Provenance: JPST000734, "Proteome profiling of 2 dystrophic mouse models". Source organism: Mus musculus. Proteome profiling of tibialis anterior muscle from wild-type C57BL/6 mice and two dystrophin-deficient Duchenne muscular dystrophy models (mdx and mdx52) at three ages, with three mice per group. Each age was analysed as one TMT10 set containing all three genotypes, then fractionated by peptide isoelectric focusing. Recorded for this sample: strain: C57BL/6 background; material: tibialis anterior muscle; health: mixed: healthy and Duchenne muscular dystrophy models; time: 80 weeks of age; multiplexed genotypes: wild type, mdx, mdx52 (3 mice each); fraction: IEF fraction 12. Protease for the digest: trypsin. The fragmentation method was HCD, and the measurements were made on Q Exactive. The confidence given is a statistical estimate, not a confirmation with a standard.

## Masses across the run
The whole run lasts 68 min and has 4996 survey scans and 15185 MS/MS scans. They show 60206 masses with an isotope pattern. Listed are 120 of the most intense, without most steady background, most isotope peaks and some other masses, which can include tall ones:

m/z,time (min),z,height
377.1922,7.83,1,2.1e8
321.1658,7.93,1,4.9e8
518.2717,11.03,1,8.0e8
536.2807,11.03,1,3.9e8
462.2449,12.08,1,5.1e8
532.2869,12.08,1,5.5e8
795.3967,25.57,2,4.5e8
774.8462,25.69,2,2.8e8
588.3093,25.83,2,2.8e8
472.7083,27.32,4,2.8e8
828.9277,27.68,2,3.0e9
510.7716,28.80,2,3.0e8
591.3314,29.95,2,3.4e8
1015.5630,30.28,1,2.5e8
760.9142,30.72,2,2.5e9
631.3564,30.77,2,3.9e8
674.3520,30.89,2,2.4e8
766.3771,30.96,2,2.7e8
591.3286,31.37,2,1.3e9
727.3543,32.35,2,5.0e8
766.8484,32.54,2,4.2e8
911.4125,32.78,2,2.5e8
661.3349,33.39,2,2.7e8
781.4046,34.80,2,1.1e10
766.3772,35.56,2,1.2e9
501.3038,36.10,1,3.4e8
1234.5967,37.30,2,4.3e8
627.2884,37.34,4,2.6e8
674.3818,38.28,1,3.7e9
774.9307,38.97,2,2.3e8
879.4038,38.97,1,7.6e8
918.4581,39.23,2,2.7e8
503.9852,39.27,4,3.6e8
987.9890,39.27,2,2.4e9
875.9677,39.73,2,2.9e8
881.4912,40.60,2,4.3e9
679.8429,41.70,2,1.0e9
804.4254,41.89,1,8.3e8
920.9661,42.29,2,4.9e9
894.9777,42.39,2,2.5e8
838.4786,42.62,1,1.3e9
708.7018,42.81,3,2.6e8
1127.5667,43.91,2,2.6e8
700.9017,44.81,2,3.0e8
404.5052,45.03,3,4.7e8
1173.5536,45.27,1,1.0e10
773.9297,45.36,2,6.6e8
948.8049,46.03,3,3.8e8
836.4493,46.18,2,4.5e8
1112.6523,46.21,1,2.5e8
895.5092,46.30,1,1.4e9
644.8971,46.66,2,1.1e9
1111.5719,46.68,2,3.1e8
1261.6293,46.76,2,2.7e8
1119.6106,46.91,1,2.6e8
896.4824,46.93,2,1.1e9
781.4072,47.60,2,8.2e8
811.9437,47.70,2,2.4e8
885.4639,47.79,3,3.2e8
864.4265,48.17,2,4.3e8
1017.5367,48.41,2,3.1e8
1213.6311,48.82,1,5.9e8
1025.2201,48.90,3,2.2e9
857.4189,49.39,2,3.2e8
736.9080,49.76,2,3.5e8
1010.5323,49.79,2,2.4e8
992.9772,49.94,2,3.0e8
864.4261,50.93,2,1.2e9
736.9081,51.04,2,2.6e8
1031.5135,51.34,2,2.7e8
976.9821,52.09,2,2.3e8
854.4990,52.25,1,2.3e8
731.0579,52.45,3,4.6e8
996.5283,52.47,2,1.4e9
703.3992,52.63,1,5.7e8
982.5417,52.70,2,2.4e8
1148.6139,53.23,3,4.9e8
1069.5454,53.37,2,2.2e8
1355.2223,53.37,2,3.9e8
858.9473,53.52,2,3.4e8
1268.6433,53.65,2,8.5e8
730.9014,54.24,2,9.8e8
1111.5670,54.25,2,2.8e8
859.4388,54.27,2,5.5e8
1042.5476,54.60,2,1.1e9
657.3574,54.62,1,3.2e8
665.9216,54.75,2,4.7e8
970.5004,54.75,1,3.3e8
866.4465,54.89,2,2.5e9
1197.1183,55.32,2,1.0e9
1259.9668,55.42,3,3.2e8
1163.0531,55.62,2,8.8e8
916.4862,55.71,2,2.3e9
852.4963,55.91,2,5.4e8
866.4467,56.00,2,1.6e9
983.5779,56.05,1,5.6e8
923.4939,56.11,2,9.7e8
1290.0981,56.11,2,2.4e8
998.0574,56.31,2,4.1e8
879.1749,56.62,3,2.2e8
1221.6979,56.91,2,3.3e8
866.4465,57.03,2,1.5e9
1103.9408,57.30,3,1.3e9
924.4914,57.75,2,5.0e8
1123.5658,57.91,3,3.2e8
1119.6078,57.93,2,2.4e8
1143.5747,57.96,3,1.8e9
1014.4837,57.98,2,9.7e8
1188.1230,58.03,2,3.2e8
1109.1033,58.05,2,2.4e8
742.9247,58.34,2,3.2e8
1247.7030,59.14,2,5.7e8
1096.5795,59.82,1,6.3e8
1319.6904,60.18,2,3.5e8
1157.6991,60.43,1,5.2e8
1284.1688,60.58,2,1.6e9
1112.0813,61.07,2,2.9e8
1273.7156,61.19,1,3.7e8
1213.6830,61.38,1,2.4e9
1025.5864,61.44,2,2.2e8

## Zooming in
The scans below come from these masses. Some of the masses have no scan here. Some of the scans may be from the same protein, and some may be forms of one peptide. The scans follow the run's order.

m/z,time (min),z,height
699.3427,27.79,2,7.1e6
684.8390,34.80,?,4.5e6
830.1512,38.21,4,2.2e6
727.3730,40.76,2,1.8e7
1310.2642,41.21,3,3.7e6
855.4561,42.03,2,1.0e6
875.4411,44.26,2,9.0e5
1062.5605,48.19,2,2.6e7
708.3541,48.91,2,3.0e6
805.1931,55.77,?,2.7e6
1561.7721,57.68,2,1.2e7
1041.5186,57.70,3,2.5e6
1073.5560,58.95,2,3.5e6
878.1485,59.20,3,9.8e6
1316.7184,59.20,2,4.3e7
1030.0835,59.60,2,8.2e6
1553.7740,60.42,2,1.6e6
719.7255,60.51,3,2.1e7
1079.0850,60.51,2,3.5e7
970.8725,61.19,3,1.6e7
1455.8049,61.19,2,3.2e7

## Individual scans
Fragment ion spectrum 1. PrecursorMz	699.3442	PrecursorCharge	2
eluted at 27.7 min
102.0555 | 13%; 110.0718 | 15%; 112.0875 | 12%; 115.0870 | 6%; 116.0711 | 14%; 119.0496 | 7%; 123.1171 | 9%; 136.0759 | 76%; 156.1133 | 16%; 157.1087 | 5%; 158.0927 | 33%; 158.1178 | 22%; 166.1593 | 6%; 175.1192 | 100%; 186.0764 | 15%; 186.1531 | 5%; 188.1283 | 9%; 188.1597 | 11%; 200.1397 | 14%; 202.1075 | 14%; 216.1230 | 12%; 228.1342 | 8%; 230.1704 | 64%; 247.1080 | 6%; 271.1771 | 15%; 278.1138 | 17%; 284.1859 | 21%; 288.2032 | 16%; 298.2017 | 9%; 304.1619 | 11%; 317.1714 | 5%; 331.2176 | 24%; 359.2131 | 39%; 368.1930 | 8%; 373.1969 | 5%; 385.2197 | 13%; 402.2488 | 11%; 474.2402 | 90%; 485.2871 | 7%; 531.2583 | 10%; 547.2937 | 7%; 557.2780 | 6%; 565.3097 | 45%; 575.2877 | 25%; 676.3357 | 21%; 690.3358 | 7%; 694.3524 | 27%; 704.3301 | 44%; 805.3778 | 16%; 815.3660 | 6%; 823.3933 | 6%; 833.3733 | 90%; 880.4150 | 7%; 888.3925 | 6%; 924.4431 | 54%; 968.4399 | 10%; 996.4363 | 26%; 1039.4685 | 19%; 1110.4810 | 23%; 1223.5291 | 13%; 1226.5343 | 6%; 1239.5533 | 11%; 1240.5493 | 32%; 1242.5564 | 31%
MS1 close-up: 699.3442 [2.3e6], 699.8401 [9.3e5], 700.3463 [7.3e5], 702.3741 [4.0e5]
Peak identities:
- 102.0555: imm. E
- 112.0875: imm. R-NH3
- 136.0759: imm. Y
- 157.1087: y1-H2O
- 158.0927: y1-NH3
- 175.1192: y1
- 200.1397: int NL-CO
- 228.1342: int NL
- 230.1704: whole tag
- 271.1771: y2-NH3
- 278.1138: int YN
- 288.2032: y2
- 331.2176: a1
- 359.2131: b1
- 385.2197: y3-NH3
- 402.2488: y3
- 474.2402: b2
- 547.2937: a3
- 557.2780: b3-H2O
- 565.3097: y4
- 575.2877: b3
- 676.3357: y5-H2O
- 690.3358: precursor-H2O^2
- 694.3524: y5
- 704.3301: b4
- 805.3778: y6-H2O
- 815.3660: b5-H2O
- 823.3933: y6
- 833.3733: b5
- 924.4431: y7
- 968.4399: a6
- 996.4363: b6
- 1039.4685: y8
- 1110.4810: b7
Possible identities:
  [TMT6plex]-EDTEEYNLR: 99%
From: Heterogeneous nuclear ribonucleoprotein A3 (Hnrnpa3, Q8BG05)

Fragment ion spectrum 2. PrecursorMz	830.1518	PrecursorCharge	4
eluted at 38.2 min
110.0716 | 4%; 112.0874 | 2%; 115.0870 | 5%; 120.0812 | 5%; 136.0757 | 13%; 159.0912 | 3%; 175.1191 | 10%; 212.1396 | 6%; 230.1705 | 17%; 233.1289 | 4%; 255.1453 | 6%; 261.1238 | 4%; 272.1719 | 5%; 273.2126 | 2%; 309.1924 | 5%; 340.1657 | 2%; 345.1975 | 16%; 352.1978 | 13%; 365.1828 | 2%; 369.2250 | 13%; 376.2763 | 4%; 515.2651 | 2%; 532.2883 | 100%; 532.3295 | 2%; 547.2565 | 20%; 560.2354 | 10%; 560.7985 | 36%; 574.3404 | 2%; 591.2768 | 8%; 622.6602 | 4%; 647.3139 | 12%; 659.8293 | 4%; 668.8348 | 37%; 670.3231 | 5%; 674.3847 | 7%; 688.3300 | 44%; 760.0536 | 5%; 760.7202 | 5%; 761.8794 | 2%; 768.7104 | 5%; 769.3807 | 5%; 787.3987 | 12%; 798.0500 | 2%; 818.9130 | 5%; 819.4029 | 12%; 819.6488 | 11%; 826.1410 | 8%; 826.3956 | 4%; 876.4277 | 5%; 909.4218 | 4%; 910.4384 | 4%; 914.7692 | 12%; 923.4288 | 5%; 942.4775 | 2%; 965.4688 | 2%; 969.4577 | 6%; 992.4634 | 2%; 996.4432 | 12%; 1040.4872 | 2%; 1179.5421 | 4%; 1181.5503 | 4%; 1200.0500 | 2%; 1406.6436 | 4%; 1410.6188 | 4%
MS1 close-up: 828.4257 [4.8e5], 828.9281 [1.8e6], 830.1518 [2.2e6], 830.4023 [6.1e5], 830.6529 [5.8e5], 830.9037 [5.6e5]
Peak identities:
- 112.0874: imm. R-NH3
- 120.0812: imm. F
- 136.0757: imm. Y
- 159.0912: imm. W
- 175.1191: y1
- 230.1705: whole tag
- 233.1289: int YP-CO
- 255.1453: y2-NH3
- 261.1238: int YP
- 272.1719: y2
- 345.1975: b1
- 352.1978: y3-NH3
- 369.2250: y3
- 515.2651: y4-NH3
- 532.2883: y4
- 547.2565: b3
- 560.7985: b6^2
- 574.3404: int DK[TMT6plex]T
- 647.3139: y5
- 659.8293: b8-H2O^2
- 668.8348: b8^2
- 761.8794: b9^2
- 996.4432: y8
- 1410.6188: y12
Possible identities:
  [TMT6plex]-DSDK[TMT6plex]TDTDWRARPTTDSFDDYPPR via the M+2 peak: 90%
From: Eukaryotic translation initiation factor 4B (Eif4b, Q8BGD9)

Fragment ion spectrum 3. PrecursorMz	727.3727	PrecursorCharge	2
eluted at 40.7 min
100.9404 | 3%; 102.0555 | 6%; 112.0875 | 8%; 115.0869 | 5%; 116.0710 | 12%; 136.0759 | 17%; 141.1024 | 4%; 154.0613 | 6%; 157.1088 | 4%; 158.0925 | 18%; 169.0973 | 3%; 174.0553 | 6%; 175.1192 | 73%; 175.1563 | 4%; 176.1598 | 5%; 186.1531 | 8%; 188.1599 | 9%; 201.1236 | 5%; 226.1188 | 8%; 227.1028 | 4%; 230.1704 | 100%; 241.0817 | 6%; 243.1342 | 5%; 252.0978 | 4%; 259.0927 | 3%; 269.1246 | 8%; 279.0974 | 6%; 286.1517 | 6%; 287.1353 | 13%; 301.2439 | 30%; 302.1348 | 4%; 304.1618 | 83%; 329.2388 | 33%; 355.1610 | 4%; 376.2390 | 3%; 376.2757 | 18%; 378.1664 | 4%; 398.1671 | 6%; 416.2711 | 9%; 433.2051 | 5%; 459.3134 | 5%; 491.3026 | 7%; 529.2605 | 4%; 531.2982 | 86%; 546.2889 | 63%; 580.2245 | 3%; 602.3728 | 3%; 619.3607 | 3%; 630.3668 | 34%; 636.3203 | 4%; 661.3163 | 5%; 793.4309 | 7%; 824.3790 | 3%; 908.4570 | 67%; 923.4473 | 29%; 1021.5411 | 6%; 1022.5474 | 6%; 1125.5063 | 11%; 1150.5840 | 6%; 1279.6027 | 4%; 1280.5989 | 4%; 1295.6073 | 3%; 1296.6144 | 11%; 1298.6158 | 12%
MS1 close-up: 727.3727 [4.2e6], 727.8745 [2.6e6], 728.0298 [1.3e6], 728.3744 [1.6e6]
Peak identities:
- 102.0555: imm. E
- 112.0875: imm. R-NH3
- 136.0759: imm. Y
- 157.1088: y1-H2O
- 158.0925: y1-NH3
- 175.1192: y1
- 230.1704: whole tag
- 241.0817: int EE-H2O
- 243.1342: int IE
- 259.0927: int EE
- 279.0974: int YD
- 286.1517: y2-H2O
- 287.1353: y2-NH3
- 301.2439: a1
- 302.1348: int SDV
- 304.1618: y2
- 329.2388: b1
- 378.1664: int DVY
- 416.2711: b2
- 433.2051: y3
- 529.2605: y4-NH3
- 531.2982: b3
- 546.2889: y4
- 602.3728: a4
- 630.3668: b4
- 661.3163: y5
- 793.4309: b5
- 824.3790: y6
- 908.4570: b6
- 923.4473: y7
- 1021.5411: b7
- 1022.5474: b7 iso1
- 1125.5063: y9
- 1150.5840: b8
Possible identities:
  [TMT6plex]-VSDVYDIEER: 99%
From: Myosin light chain kinase, smooth muscle (Mylk, Q6PDN3)

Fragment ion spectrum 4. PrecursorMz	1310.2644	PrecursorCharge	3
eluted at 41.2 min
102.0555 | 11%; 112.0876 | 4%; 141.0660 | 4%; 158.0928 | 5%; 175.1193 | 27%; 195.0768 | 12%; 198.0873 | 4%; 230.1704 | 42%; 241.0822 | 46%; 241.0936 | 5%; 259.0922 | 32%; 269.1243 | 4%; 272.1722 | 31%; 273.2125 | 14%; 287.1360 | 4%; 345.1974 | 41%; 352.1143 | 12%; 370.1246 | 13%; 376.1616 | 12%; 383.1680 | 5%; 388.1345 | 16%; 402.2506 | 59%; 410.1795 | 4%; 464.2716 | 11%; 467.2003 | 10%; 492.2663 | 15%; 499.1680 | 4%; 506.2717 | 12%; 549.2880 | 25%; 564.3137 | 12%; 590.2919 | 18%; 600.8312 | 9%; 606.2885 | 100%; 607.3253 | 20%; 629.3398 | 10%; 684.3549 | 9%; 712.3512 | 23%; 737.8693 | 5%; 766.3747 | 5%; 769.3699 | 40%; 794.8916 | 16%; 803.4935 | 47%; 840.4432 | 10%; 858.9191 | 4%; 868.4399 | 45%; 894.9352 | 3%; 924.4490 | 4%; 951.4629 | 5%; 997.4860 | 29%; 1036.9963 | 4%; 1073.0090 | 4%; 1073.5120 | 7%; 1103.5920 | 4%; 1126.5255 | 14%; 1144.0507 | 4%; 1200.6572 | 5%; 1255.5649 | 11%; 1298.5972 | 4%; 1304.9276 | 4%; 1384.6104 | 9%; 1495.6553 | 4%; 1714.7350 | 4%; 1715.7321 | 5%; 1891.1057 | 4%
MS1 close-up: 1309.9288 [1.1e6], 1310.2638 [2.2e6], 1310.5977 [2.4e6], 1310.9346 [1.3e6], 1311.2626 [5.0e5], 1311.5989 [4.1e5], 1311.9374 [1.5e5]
Peak identities:
- 102.0555: imm. E
- 112.0876: imm. R-NH3
- 158.0928: y1-NH3
- 175.1193: y1
- 230.1704: whole tag
- 241.0822: int EE-H2O
- 259.0922: int EE
- 269.1243: int GPGG
- 272.1722: y2
- 345.1974: b1
- 370.1246: int EEE-H2O
- 388.1345: int EEE
- 402.2506: y5^2
- 464.2716: a2
- 492.2663: b2
- 549.2880: b3
- 600.8312: y10^2
- 629.3398: y11^2
- 684.3549: a4
- 712.3512: b4
- 737.8693: y13^2
- 766.3747: y14^2
- 769.3699: b5
- 794.8916: y15^2
- 803.4935: y5
- 840.4432: a6
- 858.9191: y17^2
- 868.4399: b6
- 951.4629: y20^2
- 997.4860: b7
- 1036.9963: y23^2
- 1103.5920: y9
- 1126.5255: b8
- 1200.6572: y10
- 1255.5649: b9
- 1384.6104: b10
- 1495.6553: b11-H2O
Possible identities:
  [TMT6plex]-DFGYGVEEEEEEAAAGGGGGAGAGGGC[Carbamidomethyl]GPGGADSSK[TMT6plex]PR via the M+1 peak: 99%
From: Ras-related GTP-binding protein C (Rragc, Q99K70)

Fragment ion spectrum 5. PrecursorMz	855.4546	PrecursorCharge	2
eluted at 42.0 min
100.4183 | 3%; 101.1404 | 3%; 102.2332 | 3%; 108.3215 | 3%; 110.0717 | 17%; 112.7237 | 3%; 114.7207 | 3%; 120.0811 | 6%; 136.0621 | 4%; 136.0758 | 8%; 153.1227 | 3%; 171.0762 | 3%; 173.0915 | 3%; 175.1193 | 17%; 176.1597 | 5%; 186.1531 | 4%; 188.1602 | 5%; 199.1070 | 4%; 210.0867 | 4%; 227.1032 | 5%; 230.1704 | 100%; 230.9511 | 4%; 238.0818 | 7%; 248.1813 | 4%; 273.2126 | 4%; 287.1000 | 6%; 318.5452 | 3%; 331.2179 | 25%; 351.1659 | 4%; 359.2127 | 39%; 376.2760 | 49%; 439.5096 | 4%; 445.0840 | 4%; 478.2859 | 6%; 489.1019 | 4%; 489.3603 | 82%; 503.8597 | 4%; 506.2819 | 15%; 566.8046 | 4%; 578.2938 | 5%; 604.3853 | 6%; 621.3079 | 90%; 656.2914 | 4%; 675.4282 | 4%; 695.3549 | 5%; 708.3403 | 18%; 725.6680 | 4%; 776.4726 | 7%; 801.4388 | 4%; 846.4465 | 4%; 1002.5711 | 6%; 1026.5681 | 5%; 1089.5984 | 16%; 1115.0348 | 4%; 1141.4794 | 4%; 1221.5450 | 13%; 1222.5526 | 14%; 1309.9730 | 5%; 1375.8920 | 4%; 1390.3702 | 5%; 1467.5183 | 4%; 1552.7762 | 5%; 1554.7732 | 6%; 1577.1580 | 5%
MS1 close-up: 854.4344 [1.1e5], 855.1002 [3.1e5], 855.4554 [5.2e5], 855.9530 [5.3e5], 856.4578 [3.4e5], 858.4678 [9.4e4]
Peak identities:
- 120.0811: imm. F
- 173.0915: int TA
- 199.1070: int PE-CO
- 227.1032: int PE
- 230.1704: whole tag
- 331.2179: a1
- 359.2127: b1
- 376.2760: y1
- 478.2859: a2
- 489.3603: y2
- 506.2819: b2
- 604.3853: y3
- 621.3079: b3
- 675.4282: y4
- 708.3403: b4
- 776.4726: y5
- 846.4465: precursor-H2O^2
- 1002.5711: y7
- 1089.5984: y8
- 1221.5450: b9
- 1222.5526: b9 iso1
Possible identities:
  [TMT6plex]-EFDSPETADLK[TMT6plex]: 99%
From: RCC1 and BTB domain-containing protein 1 (Rcbtb1, A0A0R4J025)

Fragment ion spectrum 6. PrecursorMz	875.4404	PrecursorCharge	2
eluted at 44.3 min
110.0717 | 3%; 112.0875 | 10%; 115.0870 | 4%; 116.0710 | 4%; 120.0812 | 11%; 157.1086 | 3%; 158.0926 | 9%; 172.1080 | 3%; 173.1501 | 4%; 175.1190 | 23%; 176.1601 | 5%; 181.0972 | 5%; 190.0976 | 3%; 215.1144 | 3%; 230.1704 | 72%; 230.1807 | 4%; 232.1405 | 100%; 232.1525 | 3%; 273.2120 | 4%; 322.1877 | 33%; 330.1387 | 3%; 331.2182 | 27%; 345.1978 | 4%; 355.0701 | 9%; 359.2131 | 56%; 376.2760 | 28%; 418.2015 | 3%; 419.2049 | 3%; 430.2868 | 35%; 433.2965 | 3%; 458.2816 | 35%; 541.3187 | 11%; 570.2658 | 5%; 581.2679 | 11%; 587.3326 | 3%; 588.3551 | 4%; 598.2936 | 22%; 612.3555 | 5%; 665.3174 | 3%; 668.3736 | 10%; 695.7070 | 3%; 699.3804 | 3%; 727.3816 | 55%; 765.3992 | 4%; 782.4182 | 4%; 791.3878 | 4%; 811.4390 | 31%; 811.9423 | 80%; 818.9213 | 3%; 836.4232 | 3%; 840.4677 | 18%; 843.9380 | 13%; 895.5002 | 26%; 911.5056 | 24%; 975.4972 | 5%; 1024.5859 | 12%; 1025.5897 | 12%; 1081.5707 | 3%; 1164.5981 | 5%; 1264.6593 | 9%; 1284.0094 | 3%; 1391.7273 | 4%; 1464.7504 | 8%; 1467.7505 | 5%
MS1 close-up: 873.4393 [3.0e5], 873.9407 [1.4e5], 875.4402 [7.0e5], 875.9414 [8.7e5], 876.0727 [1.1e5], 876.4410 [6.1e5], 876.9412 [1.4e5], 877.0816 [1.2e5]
Peak identities:
- 112.0875: imm. R-NH3
- 157.1086: y1-H2O
- 158.0926: y1-NH3
- 175.1190: y1
- 215.1144: y2-NH3
- 230.1704: whole tag
- 232.1405: y2
- 330.1387: y3-NH3
- 331.2182: a1
- 359.2131: b1
- 418.2015: y4
- 430.2868: a2
- 458.2816: b2
- 541.3187: b3-CH4SO
- 598.2936: y6-CH4SO
- 612.3555: b4-CH4SO
- 727.3816: b5-CH4SO
- 782.4182: y8-CH4SO
- 791.3878: b5
- 840.4677: b6-CH4SO
- 895.5002: y9-CH4SO
- 911.5056: b7-CH4SO
- 975.4972: b7
- 1024.5859: b8-CH4SO
- 1025.5897: b8-CH4SO iso1
- 1081.5707: y11-CH4SO
Possible identities:
  [TMT6plex]-EVM[Oxidation]ADLALPM[Oxidation]ADGR: 99%
From: Prostacyclin synthase (Ptgis, O35074)

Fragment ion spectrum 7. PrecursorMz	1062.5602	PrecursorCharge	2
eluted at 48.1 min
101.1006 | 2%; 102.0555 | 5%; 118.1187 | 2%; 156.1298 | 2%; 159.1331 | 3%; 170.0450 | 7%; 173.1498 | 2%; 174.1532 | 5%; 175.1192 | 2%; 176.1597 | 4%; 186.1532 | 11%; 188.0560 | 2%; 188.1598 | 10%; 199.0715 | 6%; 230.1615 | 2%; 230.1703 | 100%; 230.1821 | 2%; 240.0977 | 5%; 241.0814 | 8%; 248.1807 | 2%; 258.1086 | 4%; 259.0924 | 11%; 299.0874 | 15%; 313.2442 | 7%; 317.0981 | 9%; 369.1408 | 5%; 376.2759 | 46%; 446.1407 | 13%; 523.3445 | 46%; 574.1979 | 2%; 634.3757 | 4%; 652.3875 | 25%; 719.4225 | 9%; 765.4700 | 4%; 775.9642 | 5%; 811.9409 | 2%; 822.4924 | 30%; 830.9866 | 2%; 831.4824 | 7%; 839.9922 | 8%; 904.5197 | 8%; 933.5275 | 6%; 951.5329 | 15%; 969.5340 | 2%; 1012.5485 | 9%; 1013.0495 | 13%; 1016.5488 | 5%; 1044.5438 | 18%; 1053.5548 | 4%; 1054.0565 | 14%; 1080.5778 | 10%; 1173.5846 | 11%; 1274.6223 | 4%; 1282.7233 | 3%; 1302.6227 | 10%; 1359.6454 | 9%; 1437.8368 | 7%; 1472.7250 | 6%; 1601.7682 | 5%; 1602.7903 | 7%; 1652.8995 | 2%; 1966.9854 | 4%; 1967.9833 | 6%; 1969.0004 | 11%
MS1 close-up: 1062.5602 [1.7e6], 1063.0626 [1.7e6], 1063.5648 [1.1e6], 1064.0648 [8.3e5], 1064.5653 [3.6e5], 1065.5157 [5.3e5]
Peak identities:
- 102.0555: imm. E
- 230.1703: whole tag
- 240.0977: int EQ-H2O
- 241.0814: int EE-H2O
- 258.1086: int EQ
- 259.0924: int EE
- 376.2759: y1
- 523.3445: y2
- 634.3757: y3-H2O
- 652.3875: y3
- 765.4700: y4
- 822.4924: y5
- 933.5275: y6-H2O
- 951.5329: y6
- 1016.5488: a6
- 1044.5438: b6
- 1053.5548: precursor-H2O^2
- 1080.5778: y7
- 1173.5846: b7
- 1302.6227: b8
- 1359.6454: b9
- 1472.7250: b10
- 1601.7682: b11
Possible identities:
  [TMT6plex]-SEEQLK[Succinyl]EEGIEFK[TMT6plex]: 90%
From: Dihydrolipoyl dehydrogenase, mitochondrial (Dld, O08749)

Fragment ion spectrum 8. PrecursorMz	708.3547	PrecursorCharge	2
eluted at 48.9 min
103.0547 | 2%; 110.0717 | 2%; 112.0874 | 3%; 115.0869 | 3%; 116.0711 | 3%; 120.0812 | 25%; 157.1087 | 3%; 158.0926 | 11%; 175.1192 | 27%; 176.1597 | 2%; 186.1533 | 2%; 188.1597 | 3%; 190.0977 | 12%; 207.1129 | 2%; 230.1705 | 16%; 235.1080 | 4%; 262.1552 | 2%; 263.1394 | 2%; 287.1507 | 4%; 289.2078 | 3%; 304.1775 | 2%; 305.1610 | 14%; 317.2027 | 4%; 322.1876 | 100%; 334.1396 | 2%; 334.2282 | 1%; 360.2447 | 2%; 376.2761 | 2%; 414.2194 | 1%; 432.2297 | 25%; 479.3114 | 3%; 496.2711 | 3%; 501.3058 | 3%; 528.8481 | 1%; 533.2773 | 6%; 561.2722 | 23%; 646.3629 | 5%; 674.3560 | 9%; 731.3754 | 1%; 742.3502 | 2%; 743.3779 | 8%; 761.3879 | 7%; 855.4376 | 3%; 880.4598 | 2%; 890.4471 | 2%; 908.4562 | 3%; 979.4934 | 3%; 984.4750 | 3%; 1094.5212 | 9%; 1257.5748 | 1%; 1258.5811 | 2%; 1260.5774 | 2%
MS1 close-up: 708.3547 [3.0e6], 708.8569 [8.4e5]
Peak identities:
- 112.0874: imm. R-NH3
- 120.0812: imm. F
- 157.1087: y1-H2O
- 158.0926: y1-NH3
- 175.1192: y1
- 207.1129: int SF-CO
- 230.1705: whole tag
- 235.1080: int SF
- 289.2078: a1
- 304.1775: y2-H2O
- 305.1610: y2-NH3
- 317.2027: b1
- 322.1876: y2
- 334.1396: int FAD
- 414.2194: b2-H2O
- 432.2297: b2
- 533.2773: a3
- 561.2722: b3
- 646.3629: a4
- 674.3560: b4
- 742.3502: y6
- 743.3779: b5-H2O
- 761.3879: b5
- 855.4376: y7
- 880.4598: a6
- 890.4471: b6-H2O
- 908.4562: b6
- 979.4934: b7
- 984.4750: y8
- 1094.5212: b8
Possible identities:
  [TMT6plex]-SDEISFADFR: 99%
From: Rab3 GTPase-activating protein catalytic subunit (Rab3gap1, Q80UJ7)

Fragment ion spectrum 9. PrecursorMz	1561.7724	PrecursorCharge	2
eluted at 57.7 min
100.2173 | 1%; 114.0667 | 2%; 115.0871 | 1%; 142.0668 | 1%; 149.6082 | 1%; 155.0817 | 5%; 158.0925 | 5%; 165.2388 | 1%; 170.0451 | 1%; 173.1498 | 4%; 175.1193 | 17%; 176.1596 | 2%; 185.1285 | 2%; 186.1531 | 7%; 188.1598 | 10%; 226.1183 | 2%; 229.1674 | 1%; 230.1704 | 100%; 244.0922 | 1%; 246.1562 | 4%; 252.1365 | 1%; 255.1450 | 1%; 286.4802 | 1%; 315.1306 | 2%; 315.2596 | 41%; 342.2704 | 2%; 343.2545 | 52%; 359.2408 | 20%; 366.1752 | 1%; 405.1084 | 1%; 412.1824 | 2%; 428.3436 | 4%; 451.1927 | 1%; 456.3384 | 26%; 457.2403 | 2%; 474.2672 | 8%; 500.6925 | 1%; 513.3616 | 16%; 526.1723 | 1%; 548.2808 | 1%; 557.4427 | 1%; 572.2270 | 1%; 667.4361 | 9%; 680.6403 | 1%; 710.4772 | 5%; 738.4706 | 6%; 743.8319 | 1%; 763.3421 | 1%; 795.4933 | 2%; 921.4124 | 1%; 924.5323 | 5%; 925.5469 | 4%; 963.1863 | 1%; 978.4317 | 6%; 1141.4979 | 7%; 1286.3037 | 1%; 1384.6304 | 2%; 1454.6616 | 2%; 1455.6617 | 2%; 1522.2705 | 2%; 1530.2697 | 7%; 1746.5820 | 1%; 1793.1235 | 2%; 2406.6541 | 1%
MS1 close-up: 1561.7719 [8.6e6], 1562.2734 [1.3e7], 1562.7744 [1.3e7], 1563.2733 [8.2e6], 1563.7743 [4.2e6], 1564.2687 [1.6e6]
Peak identities:
- 155.0817: int GP
- 158.0925: y1-NH3
- 175.1193: y1
- 185.1285: int AL
- 226.1183: int PGA
- 230.1704: whole tag
- 244.0922: int NE
- 246.1562: y2
- 315.1306: int NEA
- 315.2596: a1
- 343.2545: b1
- 359.2408: y3
- 405.1084: int C[Carbamidomethyl]ED
- 412.1824: int PGAGE
- 428.3436: a2
- 456.3384: b2
- 457.2403: y4-NH3
- 474.2672: y4
- 513.3616: b3
- 667.4361: b5
- 710.4772: a6
- 738.4706: b6
- 763.3421: y6
- 795.4933: b7
- 921.4124: y8
- 924.5323: b8
- 978.4317: y9
- 1141.4979: y10
- 1454.6616: y13
- 1455.6617: y13 iso1
Possible identities:
  [TMT6plex]-ILGPGAGEM[Oxidation]VNEAALALEYGASC[Carbamidomethyl]EDIAR: 99%
From: Dihydrolipoyl dehydrogenase, mitochondrial (Dld, O08749)

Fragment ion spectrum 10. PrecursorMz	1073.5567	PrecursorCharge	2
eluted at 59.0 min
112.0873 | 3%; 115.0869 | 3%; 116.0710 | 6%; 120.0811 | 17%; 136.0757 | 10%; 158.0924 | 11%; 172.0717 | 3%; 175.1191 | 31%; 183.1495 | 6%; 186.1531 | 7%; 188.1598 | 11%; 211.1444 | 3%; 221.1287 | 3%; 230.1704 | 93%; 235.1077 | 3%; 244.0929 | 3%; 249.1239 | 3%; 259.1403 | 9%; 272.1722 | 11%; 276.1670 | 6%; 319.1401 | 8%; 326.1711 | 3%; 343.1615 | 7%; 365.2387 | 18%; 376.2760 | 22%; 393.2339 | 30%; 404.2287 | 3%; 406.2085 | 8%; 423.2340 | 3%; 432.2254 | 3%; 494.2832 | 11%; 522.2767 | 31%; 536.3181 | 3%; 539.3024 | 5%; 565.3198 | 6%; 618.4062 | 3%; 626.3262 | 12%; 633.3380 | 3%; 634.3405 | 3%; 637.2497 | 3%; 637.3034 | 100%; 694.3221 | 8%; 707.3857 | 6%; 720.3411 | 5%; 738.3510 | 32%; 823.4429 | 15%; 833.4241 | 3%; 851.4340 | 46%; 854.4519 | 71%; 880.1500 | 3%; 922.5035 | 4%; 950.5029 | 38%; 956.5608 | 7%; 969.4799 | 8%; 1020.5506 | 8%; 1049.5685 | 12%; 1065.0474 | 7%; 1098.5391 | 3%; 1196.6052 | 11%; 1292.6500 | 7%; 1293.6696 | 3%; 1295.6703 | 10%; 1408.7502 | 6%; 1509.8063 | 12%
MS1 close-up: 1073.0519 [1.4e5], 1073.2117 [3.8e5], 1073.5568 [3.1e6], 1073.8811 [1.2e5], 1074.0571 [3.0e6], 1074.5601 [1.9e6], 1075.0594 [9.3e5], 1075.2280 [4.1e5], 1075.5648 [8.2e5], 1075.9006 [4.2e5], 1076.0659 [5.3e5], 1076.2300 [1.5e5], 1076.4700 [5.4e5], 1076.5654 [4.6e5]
Peak identities:
- 112.0873: imm. R-NH3
- 120.0811: imm. F
- 136.0757: imm. Y
- 158.0924: y1-NH3
- 172.0717: int GN
- 175.1191: y1
- 221.1287: int FT-CO
- 230.1704: whole tag
- 244.0929: int QD
- 249.1239: int FT
- 259.1403: y2-NH3
- 276.1670: y2
- 319.1401: int FGN
- 343.1615: int VQD
- 365.2387: a1
- 393.2339: b1
- 406.2085: y3-NH3
- 423.2340: y3
- 432.2254: int FGNI
- 494.2832: a2
- 522.2767: b2
- 536.3181: y4
- 633.3380: y5-NH3
- 637.3034: b3
- 707.3857: y6
- 720.3411: b4-H2O
- 738.3510: b4
- 823.4429: a5
- 833.4241: b5-H2O
- 851.4340: b5
- 854.4519: y7
- 922.5035: a6
- 950.5029: b6
- 969.4799: y8
- 1049.5685: b7
- 1065.0474: precursor-NH3^2
- 1196.6052: y10
- 1292.6500: b9
- 1295.6703: y11
- 1408.7502: y12
- 1509.8063: y13
Possible identities:
  [TMT6plex]-YEDTLVVQDFGNIFTR: 99%
From: Lysosomal protective protein (Ctsa, P16675)

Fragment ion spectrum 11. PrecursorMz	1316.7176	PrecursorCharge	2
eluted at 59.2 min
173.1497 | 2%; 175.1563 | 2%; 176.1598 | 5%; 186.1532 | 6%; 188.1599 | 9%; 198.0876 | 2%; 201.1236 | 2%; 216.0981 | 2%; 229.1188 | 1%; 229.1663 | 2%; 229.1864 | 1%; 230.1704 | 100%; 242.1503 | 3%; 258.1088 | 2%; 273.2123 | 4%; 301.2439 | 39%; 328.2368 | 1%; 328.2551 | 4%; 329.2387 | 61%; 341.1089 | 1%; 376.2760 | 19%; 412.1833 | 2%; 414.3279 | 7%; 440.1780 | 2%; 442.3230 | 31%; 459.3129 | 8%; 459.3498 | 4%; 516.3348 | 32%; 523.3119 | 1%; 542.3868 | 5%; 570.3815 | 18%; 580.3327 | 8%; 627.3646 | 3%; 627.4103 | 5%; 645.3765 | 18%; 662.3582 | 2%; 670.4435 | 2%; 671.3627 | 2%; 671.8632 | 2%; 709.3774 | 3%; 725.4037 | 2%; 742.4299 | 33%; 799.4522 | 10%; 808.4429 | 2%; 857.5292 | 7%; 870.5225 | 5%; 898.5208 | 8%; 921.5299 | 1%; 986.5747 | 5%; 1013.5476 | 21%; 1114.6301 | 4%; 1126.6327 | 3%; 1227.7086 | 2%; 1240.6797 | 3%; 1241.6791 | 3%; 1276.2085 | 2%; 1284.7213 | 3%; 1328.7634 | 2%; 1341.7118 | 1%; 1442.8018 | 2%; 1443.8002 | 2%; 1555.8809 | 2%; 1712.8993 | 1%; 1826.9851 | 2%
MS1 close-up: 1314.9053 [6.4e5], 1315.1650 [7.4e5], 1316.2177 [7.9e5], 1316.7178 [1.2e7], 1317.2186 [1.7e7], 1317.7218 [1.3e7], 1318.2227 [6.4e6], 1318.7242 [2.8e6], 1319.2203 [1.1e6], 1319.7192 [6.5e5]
Peak identities:
- 198.0876: int NT-H2O
- 201.1236: int DI-CO
- 216.0981: int NT
- 229.1188: int DI
- 230.1704: whole tag
- 242.1503: int IQ
- 258.1088: int QE
- 301.2439: a1
- 329.2387: b1
- 376.2760: y1
- 414.3279: a2
- 442.3230: b2
- 459.3129: y2-CH4SO
- 516.3348: y3-CH4SO
- 523.3119: y2
- 542.3868: a3
- 570.3815: b3
- 580.3327: y3
- 645.3765: y4-CH4SO
- 709.3774: y4
- 725.4037: b5-NH3
- 742.4299: b5
- 799.4522: b6
- 808.4429: y5
- 857.5292: y6-CH4SO
- 870.5225: a7
- 898.5208: b7
- 921.5299: y6
- 986.5747: y7-CH4SO
- 1013.5476: b8
- 1114.6301: y8-CH4SO
- 1126.6327: b9
- 1227.7086: y9-CH4SO
- 1240.6797: b10
- 1241.6791: b10 iso1
- 1284.7213: precursor-CH4SO^2
- 1328.7634: y10-CH4SO
- 1341.7118: b11
- 1442.8018: y11-CH4SO
- 1443.8002: y11-CH4SO iso1
- 1555.8809: y12-CH4SO
Possible identities:
  [TMT6plex]-VIQGDGVDINTLQEIVEGM[Oxidation]K[TMT6plex]: 99%
From: Nicotinamide phosphoribosyltransferase (Nampt, Q99KQ4)

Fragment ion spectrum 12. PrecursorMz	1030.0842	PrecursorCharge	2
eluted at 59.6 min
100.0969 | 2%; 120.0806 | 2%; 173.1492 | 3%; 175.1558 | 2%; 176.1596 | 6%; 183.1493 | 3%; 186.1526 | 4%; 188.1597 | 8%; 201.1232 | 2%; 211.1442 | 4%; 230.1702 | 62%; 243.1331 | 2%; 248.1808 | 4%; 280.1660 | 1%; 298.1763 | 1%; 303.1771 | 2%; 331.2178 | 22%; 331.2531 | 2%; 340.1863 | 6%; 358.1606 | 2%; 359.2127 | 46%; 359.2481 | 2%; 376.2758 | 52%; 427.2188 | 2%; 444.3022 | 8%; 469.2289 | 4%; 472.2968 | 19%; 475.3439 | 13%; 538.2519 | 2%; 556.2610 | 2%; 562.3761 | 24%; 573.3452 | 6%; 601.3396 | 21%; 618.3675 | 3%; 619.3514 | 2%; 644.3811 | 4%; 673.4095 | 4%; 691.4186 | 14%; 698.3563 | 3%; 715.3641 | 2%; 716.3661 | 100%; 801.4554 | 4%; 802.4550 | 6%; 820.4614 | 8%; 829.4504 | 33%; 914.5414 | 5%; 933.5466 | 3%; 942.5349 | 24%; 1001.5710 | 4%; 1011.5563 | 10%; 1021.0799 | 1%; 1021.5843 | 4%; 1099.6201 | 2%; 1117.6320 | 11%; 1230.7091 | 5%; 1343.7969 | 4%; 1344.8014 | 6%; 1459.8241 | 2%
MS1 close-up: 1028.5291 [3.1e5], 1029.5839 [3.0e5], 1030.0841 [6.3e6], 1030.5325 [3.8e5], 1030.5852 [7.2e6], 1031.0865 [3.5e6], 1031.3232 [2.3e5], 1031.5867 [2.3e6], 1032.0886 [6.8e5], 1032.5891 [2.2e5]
Peak identities:
- 183.1493: int PL-CO
- 201.1232: int LS
- 211.1442: int PL
- 230.1702: whole tag
- 243.1331: int LE
- 280.1660: int LSP-H2O
- 298.1763: int LSP
- 331.2178: a1
- 340.1863: int PLE
- 358.1606: int LED
- 359.2127: b1
- 359.2481: y1-NH3
- 376.2758: y1
- 427.2188: int SPLE
- 444.3022: a2
- 469.2289: int PLEE
- 472.2968: b2
- 475.3439: y2
- 556.2610: int PLEES
- 562.3761: y3
- 573.3452: a3
- 601.3396: b3
- 673.4095: y4-H2O
- 691.4186: y4
- 698.3563: b4-H2O
- 716.3661: b4
- 801.4554: a5
- 802.4550: y5-H2O
- 820.4614: y5
- 829.4504: b5
- 914.5414: a6
- 933.5466: y6
- 942.5349: b6
- 1011.5563: b7-H2O
- 1021.0799: precursor-H2O^2
- 1099.6201: y8-H2O
- 1117.6320: y8
- 1230.7091: y9
- 1343.7969: y10
- 1344.8014: y10 iso1
Possible identities:
  [TMT6plex]-ELEDLLSPLEESVK[TMT6plex]: 99%
From: Nuclear pore glycoprotein p62 (Nup62, Q63850)

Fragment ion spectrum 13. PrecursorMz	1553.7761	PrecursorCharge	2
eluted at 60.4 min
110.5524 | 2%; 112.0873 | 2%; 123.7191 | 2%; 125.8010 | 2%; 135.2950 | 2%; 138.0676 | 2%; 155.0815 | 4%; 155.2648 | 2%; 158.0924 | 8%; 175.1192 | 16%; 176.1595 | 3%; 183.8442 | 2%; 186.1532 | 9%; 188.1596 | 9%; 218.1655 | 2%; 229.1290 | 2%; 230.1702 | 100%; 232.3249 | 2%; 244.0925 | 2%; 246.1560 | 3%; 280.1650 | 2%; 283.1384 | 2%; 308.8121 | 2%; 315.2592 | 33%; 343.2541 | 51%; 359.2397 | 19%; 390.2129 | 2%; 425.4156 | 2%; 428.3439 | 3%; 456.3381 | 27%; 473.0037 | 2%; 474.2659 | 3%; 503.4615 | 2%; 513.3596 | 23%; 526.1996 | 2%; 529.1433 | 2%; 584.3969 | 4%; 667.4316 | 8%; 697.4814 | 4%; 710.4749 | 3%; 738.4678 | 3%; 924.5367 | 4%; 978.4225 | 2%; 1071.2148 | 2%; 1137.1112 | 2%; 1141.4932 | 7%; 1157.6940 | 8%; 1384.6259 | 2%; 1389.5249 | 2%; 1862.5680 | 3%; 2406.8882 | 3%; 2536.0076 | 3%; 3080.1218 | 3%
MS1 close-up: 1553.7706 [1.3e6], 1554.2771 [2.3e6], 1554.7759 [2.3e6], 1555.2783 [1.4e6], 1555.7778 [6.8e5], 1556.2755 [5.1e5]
Against scan 9, the neutral mass is about 15.99 Da lighter. The peaks in common include scan 9's b6, b8, y1, y2, y3, y4, y9 and y10.
Peak identities:
- 112.0873: imm. R-NH3
- 155.0815: int GP
- 158.0924: y1-NH3
- 175.1192: y1
- 229.1290: y2-NH3
- 230.1702: whole tag
- 244.0925: int NE
- 246.1560: y2
- 283.1384: int GPGA
- 315.2592: a1
- 343.2541: b1
- 359.2397: y3
- 428.3439: a2
- 456.3381: b2
- 474.2659: y4
- 513.3596: b3
- 667.4316: b5
- 710.4749: a6
- 738.4678: b6
- 924.5367: b8
- 978.4225: y9
- 1141.4932: y10
Possible identities:
  [TMT6plex]-ILGPGAGEMVNEAALALEYGASC[Carbamidomethyl]EDIAR: 90%
From: Dihydrolipoyl dehydrogenase, mitochondrial (Dld, O08749)

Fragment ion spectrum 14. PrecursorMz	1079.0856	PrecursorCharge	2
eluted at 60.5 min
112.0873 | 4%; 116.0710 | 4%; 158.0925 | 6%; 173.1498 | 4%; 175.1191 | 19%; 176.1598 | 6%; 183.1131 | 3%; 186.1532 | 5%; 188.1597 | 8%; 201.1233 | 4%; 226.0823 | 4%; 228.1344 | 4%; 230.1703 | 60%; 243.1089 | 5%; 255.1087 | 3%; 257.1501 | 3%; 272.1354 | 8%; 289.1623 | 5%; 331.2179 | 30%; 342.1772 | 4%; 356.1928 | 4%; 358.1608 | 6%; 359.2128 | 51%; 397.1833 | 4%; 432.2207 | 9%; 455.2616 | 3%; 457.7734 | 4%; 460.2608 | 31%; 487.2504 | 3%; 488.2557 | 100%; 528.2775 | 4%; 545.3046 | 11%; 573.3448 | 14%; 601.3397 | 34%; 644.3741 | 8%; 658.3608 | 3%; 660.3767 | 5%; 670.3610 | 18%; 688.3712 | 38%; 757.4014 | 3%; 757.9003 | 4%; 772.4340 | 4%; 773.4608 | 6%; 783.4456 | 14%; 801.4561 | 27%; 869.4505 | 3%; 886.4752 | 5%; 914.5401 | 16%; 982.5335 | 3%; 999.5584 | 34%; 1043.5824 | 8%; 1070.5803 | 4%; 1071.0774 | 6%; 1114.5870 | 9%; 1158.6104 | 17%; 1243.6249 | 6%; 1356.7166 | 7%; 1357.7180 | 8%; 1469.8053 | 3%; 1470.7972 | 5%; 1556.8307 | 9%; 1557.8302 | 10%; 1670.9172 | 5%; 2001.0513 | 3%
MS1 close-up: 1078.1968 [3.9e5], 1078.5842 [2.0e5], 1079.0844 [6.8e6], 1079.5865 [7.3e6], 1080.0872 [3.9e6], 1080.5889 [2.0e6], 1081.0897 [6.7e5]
Peak identities:
- 112.0873: imm. R-NH3
- 158.0925: y1-NH3
- 175.1191: y1
- 183.1131: int IS-H2O
- 201.1233: int IS
- 228.1344: int LN
- 230.1703: whole tag
- 243.1089: int NQ
- 257.1501: int IE[Methyl]
- 272.1354: y2-NH3
- 289.1623: y2
- 331.2179: a1
- 342.1772: int NQV
- 356.1928: int LNQ
- 358.1608: int LED
- 359.2128: b1
- 432.2207: y3
- 455.2616: int LNQV
- 460.2608: a2
- 488.2557: b2
- 528.2775: y4-NH3
- 545.3046: y4
- 573.3448: a3
- 601.3397: b3
- 644.3741: y5
- 660.3767: a4
- 670.3610: b4-H2O
- 688.3712: b4
- 772.4340: y6
- 773.4608: a5
- 783.4456: b5-H2O
- 801.4561: b5
- 869.4505: y7-NH3
- 886.4752: y7
- 914.5401: b6
- 982.5335: y8-NH3
- 999.5584: y8
- 1043.5824: b7
- 1070.5803: precursor-NH3^2
- 1071.0774: precursor-NH3^2 iso1
- 1114.5870: y9
- 1158.6104: b8
- 1243.6249: y10
- 1356.7166: y11
- 1357.7180: y11 iso1
- 1469.8053: y12
- 1470.7972: y12 iso1
- 1556.8307: y13
- 1557.8302: y13 iso1
Possible identities:
  [TMT6plex]-EEISLLEDLNQVIE[Methyl]NR: 90%
From: Sarcalumenin (Srl, Q7TQ48)

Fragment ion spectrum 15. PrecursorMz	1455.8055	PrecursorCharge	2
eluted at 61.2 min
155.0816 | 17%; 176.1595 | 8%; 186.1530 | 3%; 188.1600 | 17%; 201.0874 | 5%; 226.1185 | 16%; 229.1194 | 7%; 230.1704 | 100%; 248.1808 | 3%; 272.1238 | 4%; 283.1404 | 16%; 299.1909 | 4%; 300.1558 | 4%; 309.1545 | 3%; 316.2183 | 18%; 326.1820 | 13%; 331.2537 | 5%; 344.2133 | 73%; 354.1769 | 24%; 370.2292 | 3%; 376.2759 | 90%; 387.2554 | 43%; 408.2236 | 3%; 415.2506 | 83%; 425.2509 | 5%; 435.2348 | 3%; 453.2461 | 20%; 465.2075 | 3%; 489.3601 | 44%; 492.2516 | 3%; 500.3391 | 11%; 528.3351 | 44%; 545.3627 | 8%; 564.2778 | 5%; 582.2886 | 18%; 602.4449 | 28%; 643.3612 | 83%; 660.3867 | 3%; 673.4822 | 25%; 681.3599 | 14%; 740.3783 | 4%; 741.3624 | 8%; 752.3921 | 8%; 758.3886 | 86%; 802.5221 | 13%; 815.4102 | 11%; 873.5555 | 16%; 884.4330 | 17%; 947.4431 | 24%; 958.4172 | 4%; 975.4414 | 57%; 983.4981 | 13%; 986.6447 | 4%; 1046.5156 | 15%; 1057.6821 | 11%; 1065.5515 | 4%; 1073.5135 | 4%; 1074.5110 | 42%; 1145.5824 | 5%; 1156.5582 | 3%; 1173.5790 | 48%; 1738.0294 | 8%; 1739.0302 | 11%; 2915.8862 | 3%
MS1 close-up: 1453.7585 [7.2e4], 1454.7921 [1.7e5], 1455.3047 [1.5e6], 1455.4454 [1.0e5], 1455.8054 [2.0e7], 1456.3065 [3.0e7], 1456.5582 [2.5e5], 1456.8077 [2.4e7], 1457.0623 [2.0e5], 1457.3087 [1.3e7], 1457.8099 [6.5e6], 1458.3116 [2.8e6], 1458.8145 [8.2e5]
Peak identities:
- 155.0816: int PG
- 201.0874: int AE
- 226.1185: int PGA
- 229.1194: int ID
- 230.1704: whole tag
- 272.1238: int AEA
- 283.1404: int PGAG
- 300.1558: int AID
- 316.2183: a1
- 344.2133: b1
- 354.1769: int PGAGA
- 376.2759: y1
- 387.2554: a2
- 415.2506: b2
- 453.2461: int PGAGAV
- 489.3601: y2
- 500.3391: a3
- 528.3351: b3
- 602.4449: y3
- 643.3612: b4
- 673.4822: y4
- 740.3783: b5-H2O
- 741.3624: b5-NH3
- 758.3886: b5
- 802.5221: y5
- 815.4102: b6
- 873.5555: y6
- 947.4431: a7
- 958.4172: b7-NH3
- 975.4414: b7
- 986.6447: y7
- 1046.5156: a8
- 1057.6821: y8
- 1074.5110: b8
- 1145.5824: a9
- 1156.5582: b9-NH3
- 1173.5790: b9
- 1738.0294: y16
- 1739.0302: y16 iso1
Possible identities:
  [TMT6plex]-NAIDDGC[Carbamidomethyl]VVPGAGAVEVALAEALIK[TMT6plex]: 99%
From: T-complex protein 1 subunit zeta (Cct6a, P80317)

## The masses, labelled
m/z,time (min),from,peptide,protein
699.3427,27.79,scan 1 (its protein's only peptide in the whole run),[TMT6plex]-EDTEEYNLR,Hnrnpa3 (rests on one peptide)
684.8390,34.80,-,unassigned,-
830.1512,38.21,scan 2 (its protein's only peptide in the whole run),[TMT6plex]-DSDK[TMT6plex]TDTDWRARPTTDSFDDYPPR via the M+2 peak,Eif4b (rests on one peptide)
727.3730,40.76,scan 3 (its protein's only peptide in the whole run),[TMT6plex]-VSDVYDIEER,Mylk (rests on one peptide)
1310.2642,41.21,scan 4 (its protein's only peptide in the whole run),[TMT6plex]-DFGYGVEEEEEEAAAGGGGGAGAGGGC[Carbamidomethyl]GPGGADSSK[TMT6plex]PR via the M+1 peak,Rragc (rests on one peptide)
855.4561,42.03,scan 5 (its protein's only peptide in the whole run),[TMT6plex]-EFDSPETADLK[TMT6plex],Rcbtb1 (rests on one peptide)
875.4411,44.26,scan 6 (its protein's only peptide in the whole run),[TMT6plex]-EVM[Oxidation]ADLALPM[Oxidation]ADGR,Ptgis (rests on one peptide)
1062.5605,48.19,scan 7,[TMT6plex]-SEEQLK[Succinyl]EEGIEFK[TMT6plex],Dld
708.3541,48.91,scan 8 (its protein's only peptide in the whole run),[TMT6plex]-SDEISFADFR,Rab3gap1 (rests on one peptide)
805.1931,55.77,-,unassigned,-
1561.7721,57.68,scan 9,[TMT6plex]-ILGPGAGEM[Oxidation]VNEAALALEYGASC[Carbamidomethyl]EDIAR,Dld
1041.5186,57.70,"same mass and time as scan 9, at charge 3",[TMT6plex]-ILGPGAGEM[Oxidation]VNEAALALEYGASC[Carbamidomethyl]EDIAR,Dld
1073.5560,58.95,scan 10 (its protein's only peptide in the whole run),[TMT6plex]-YEDTLVVQDFGNIFTR,Ctsa (rests on one peptide)
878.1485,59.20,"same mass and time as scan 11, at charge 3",[TMT6plex]-VIQGDGVDINTLQEIVEGM[Oxidation]K[TMT6plex],Nampt
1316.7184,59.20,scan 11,[TMT6plex]-VIQGDGVDINTLQEIVEGM[Oxidation]K[TMT6plex],Nampt
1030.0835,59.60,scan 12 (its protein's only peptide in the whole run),[TMT6plex]-ELEDLLSPLEESVK[TMT6plex],Nup62 (rests on one peptide)
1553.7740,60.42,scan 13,[TMT6plex]-ILGPGAGEMVNEAALALEYGASC[Carbamidomethyl]EDIAR,Dld
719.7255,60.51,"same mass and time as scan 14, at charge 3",[TMT6plex]-EEISLLEDLNQVIE[Methyl]NR,Srl
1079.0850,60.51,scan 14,[TMT6plex]-EEISLLEDLNQVIE[Methyl]NR,Srl
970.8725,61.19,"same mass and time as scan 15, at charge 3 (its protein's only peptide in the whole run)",[TMT6plex]-NAIDDGC[Carbamidomethyl]VVPGAGAVEVALAEALIK[TMT6plex],Cct6a (rests on one peptide)
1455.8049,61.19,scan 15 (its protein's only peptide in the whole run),[TMT6plex]-NAIDDGC[Carbamidomethyl]VVPGAGAVEVALAEALIK[TMT6plex],Cct6a (rests on one peptide)

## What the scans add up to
- Scans 7, 9 and 13: 2 peptides of Dihydrolipoyl dehydrogenase, mitochondrial (Dld, O08749). These scans cover residues 405-417 and 455-482 of its 509 residues.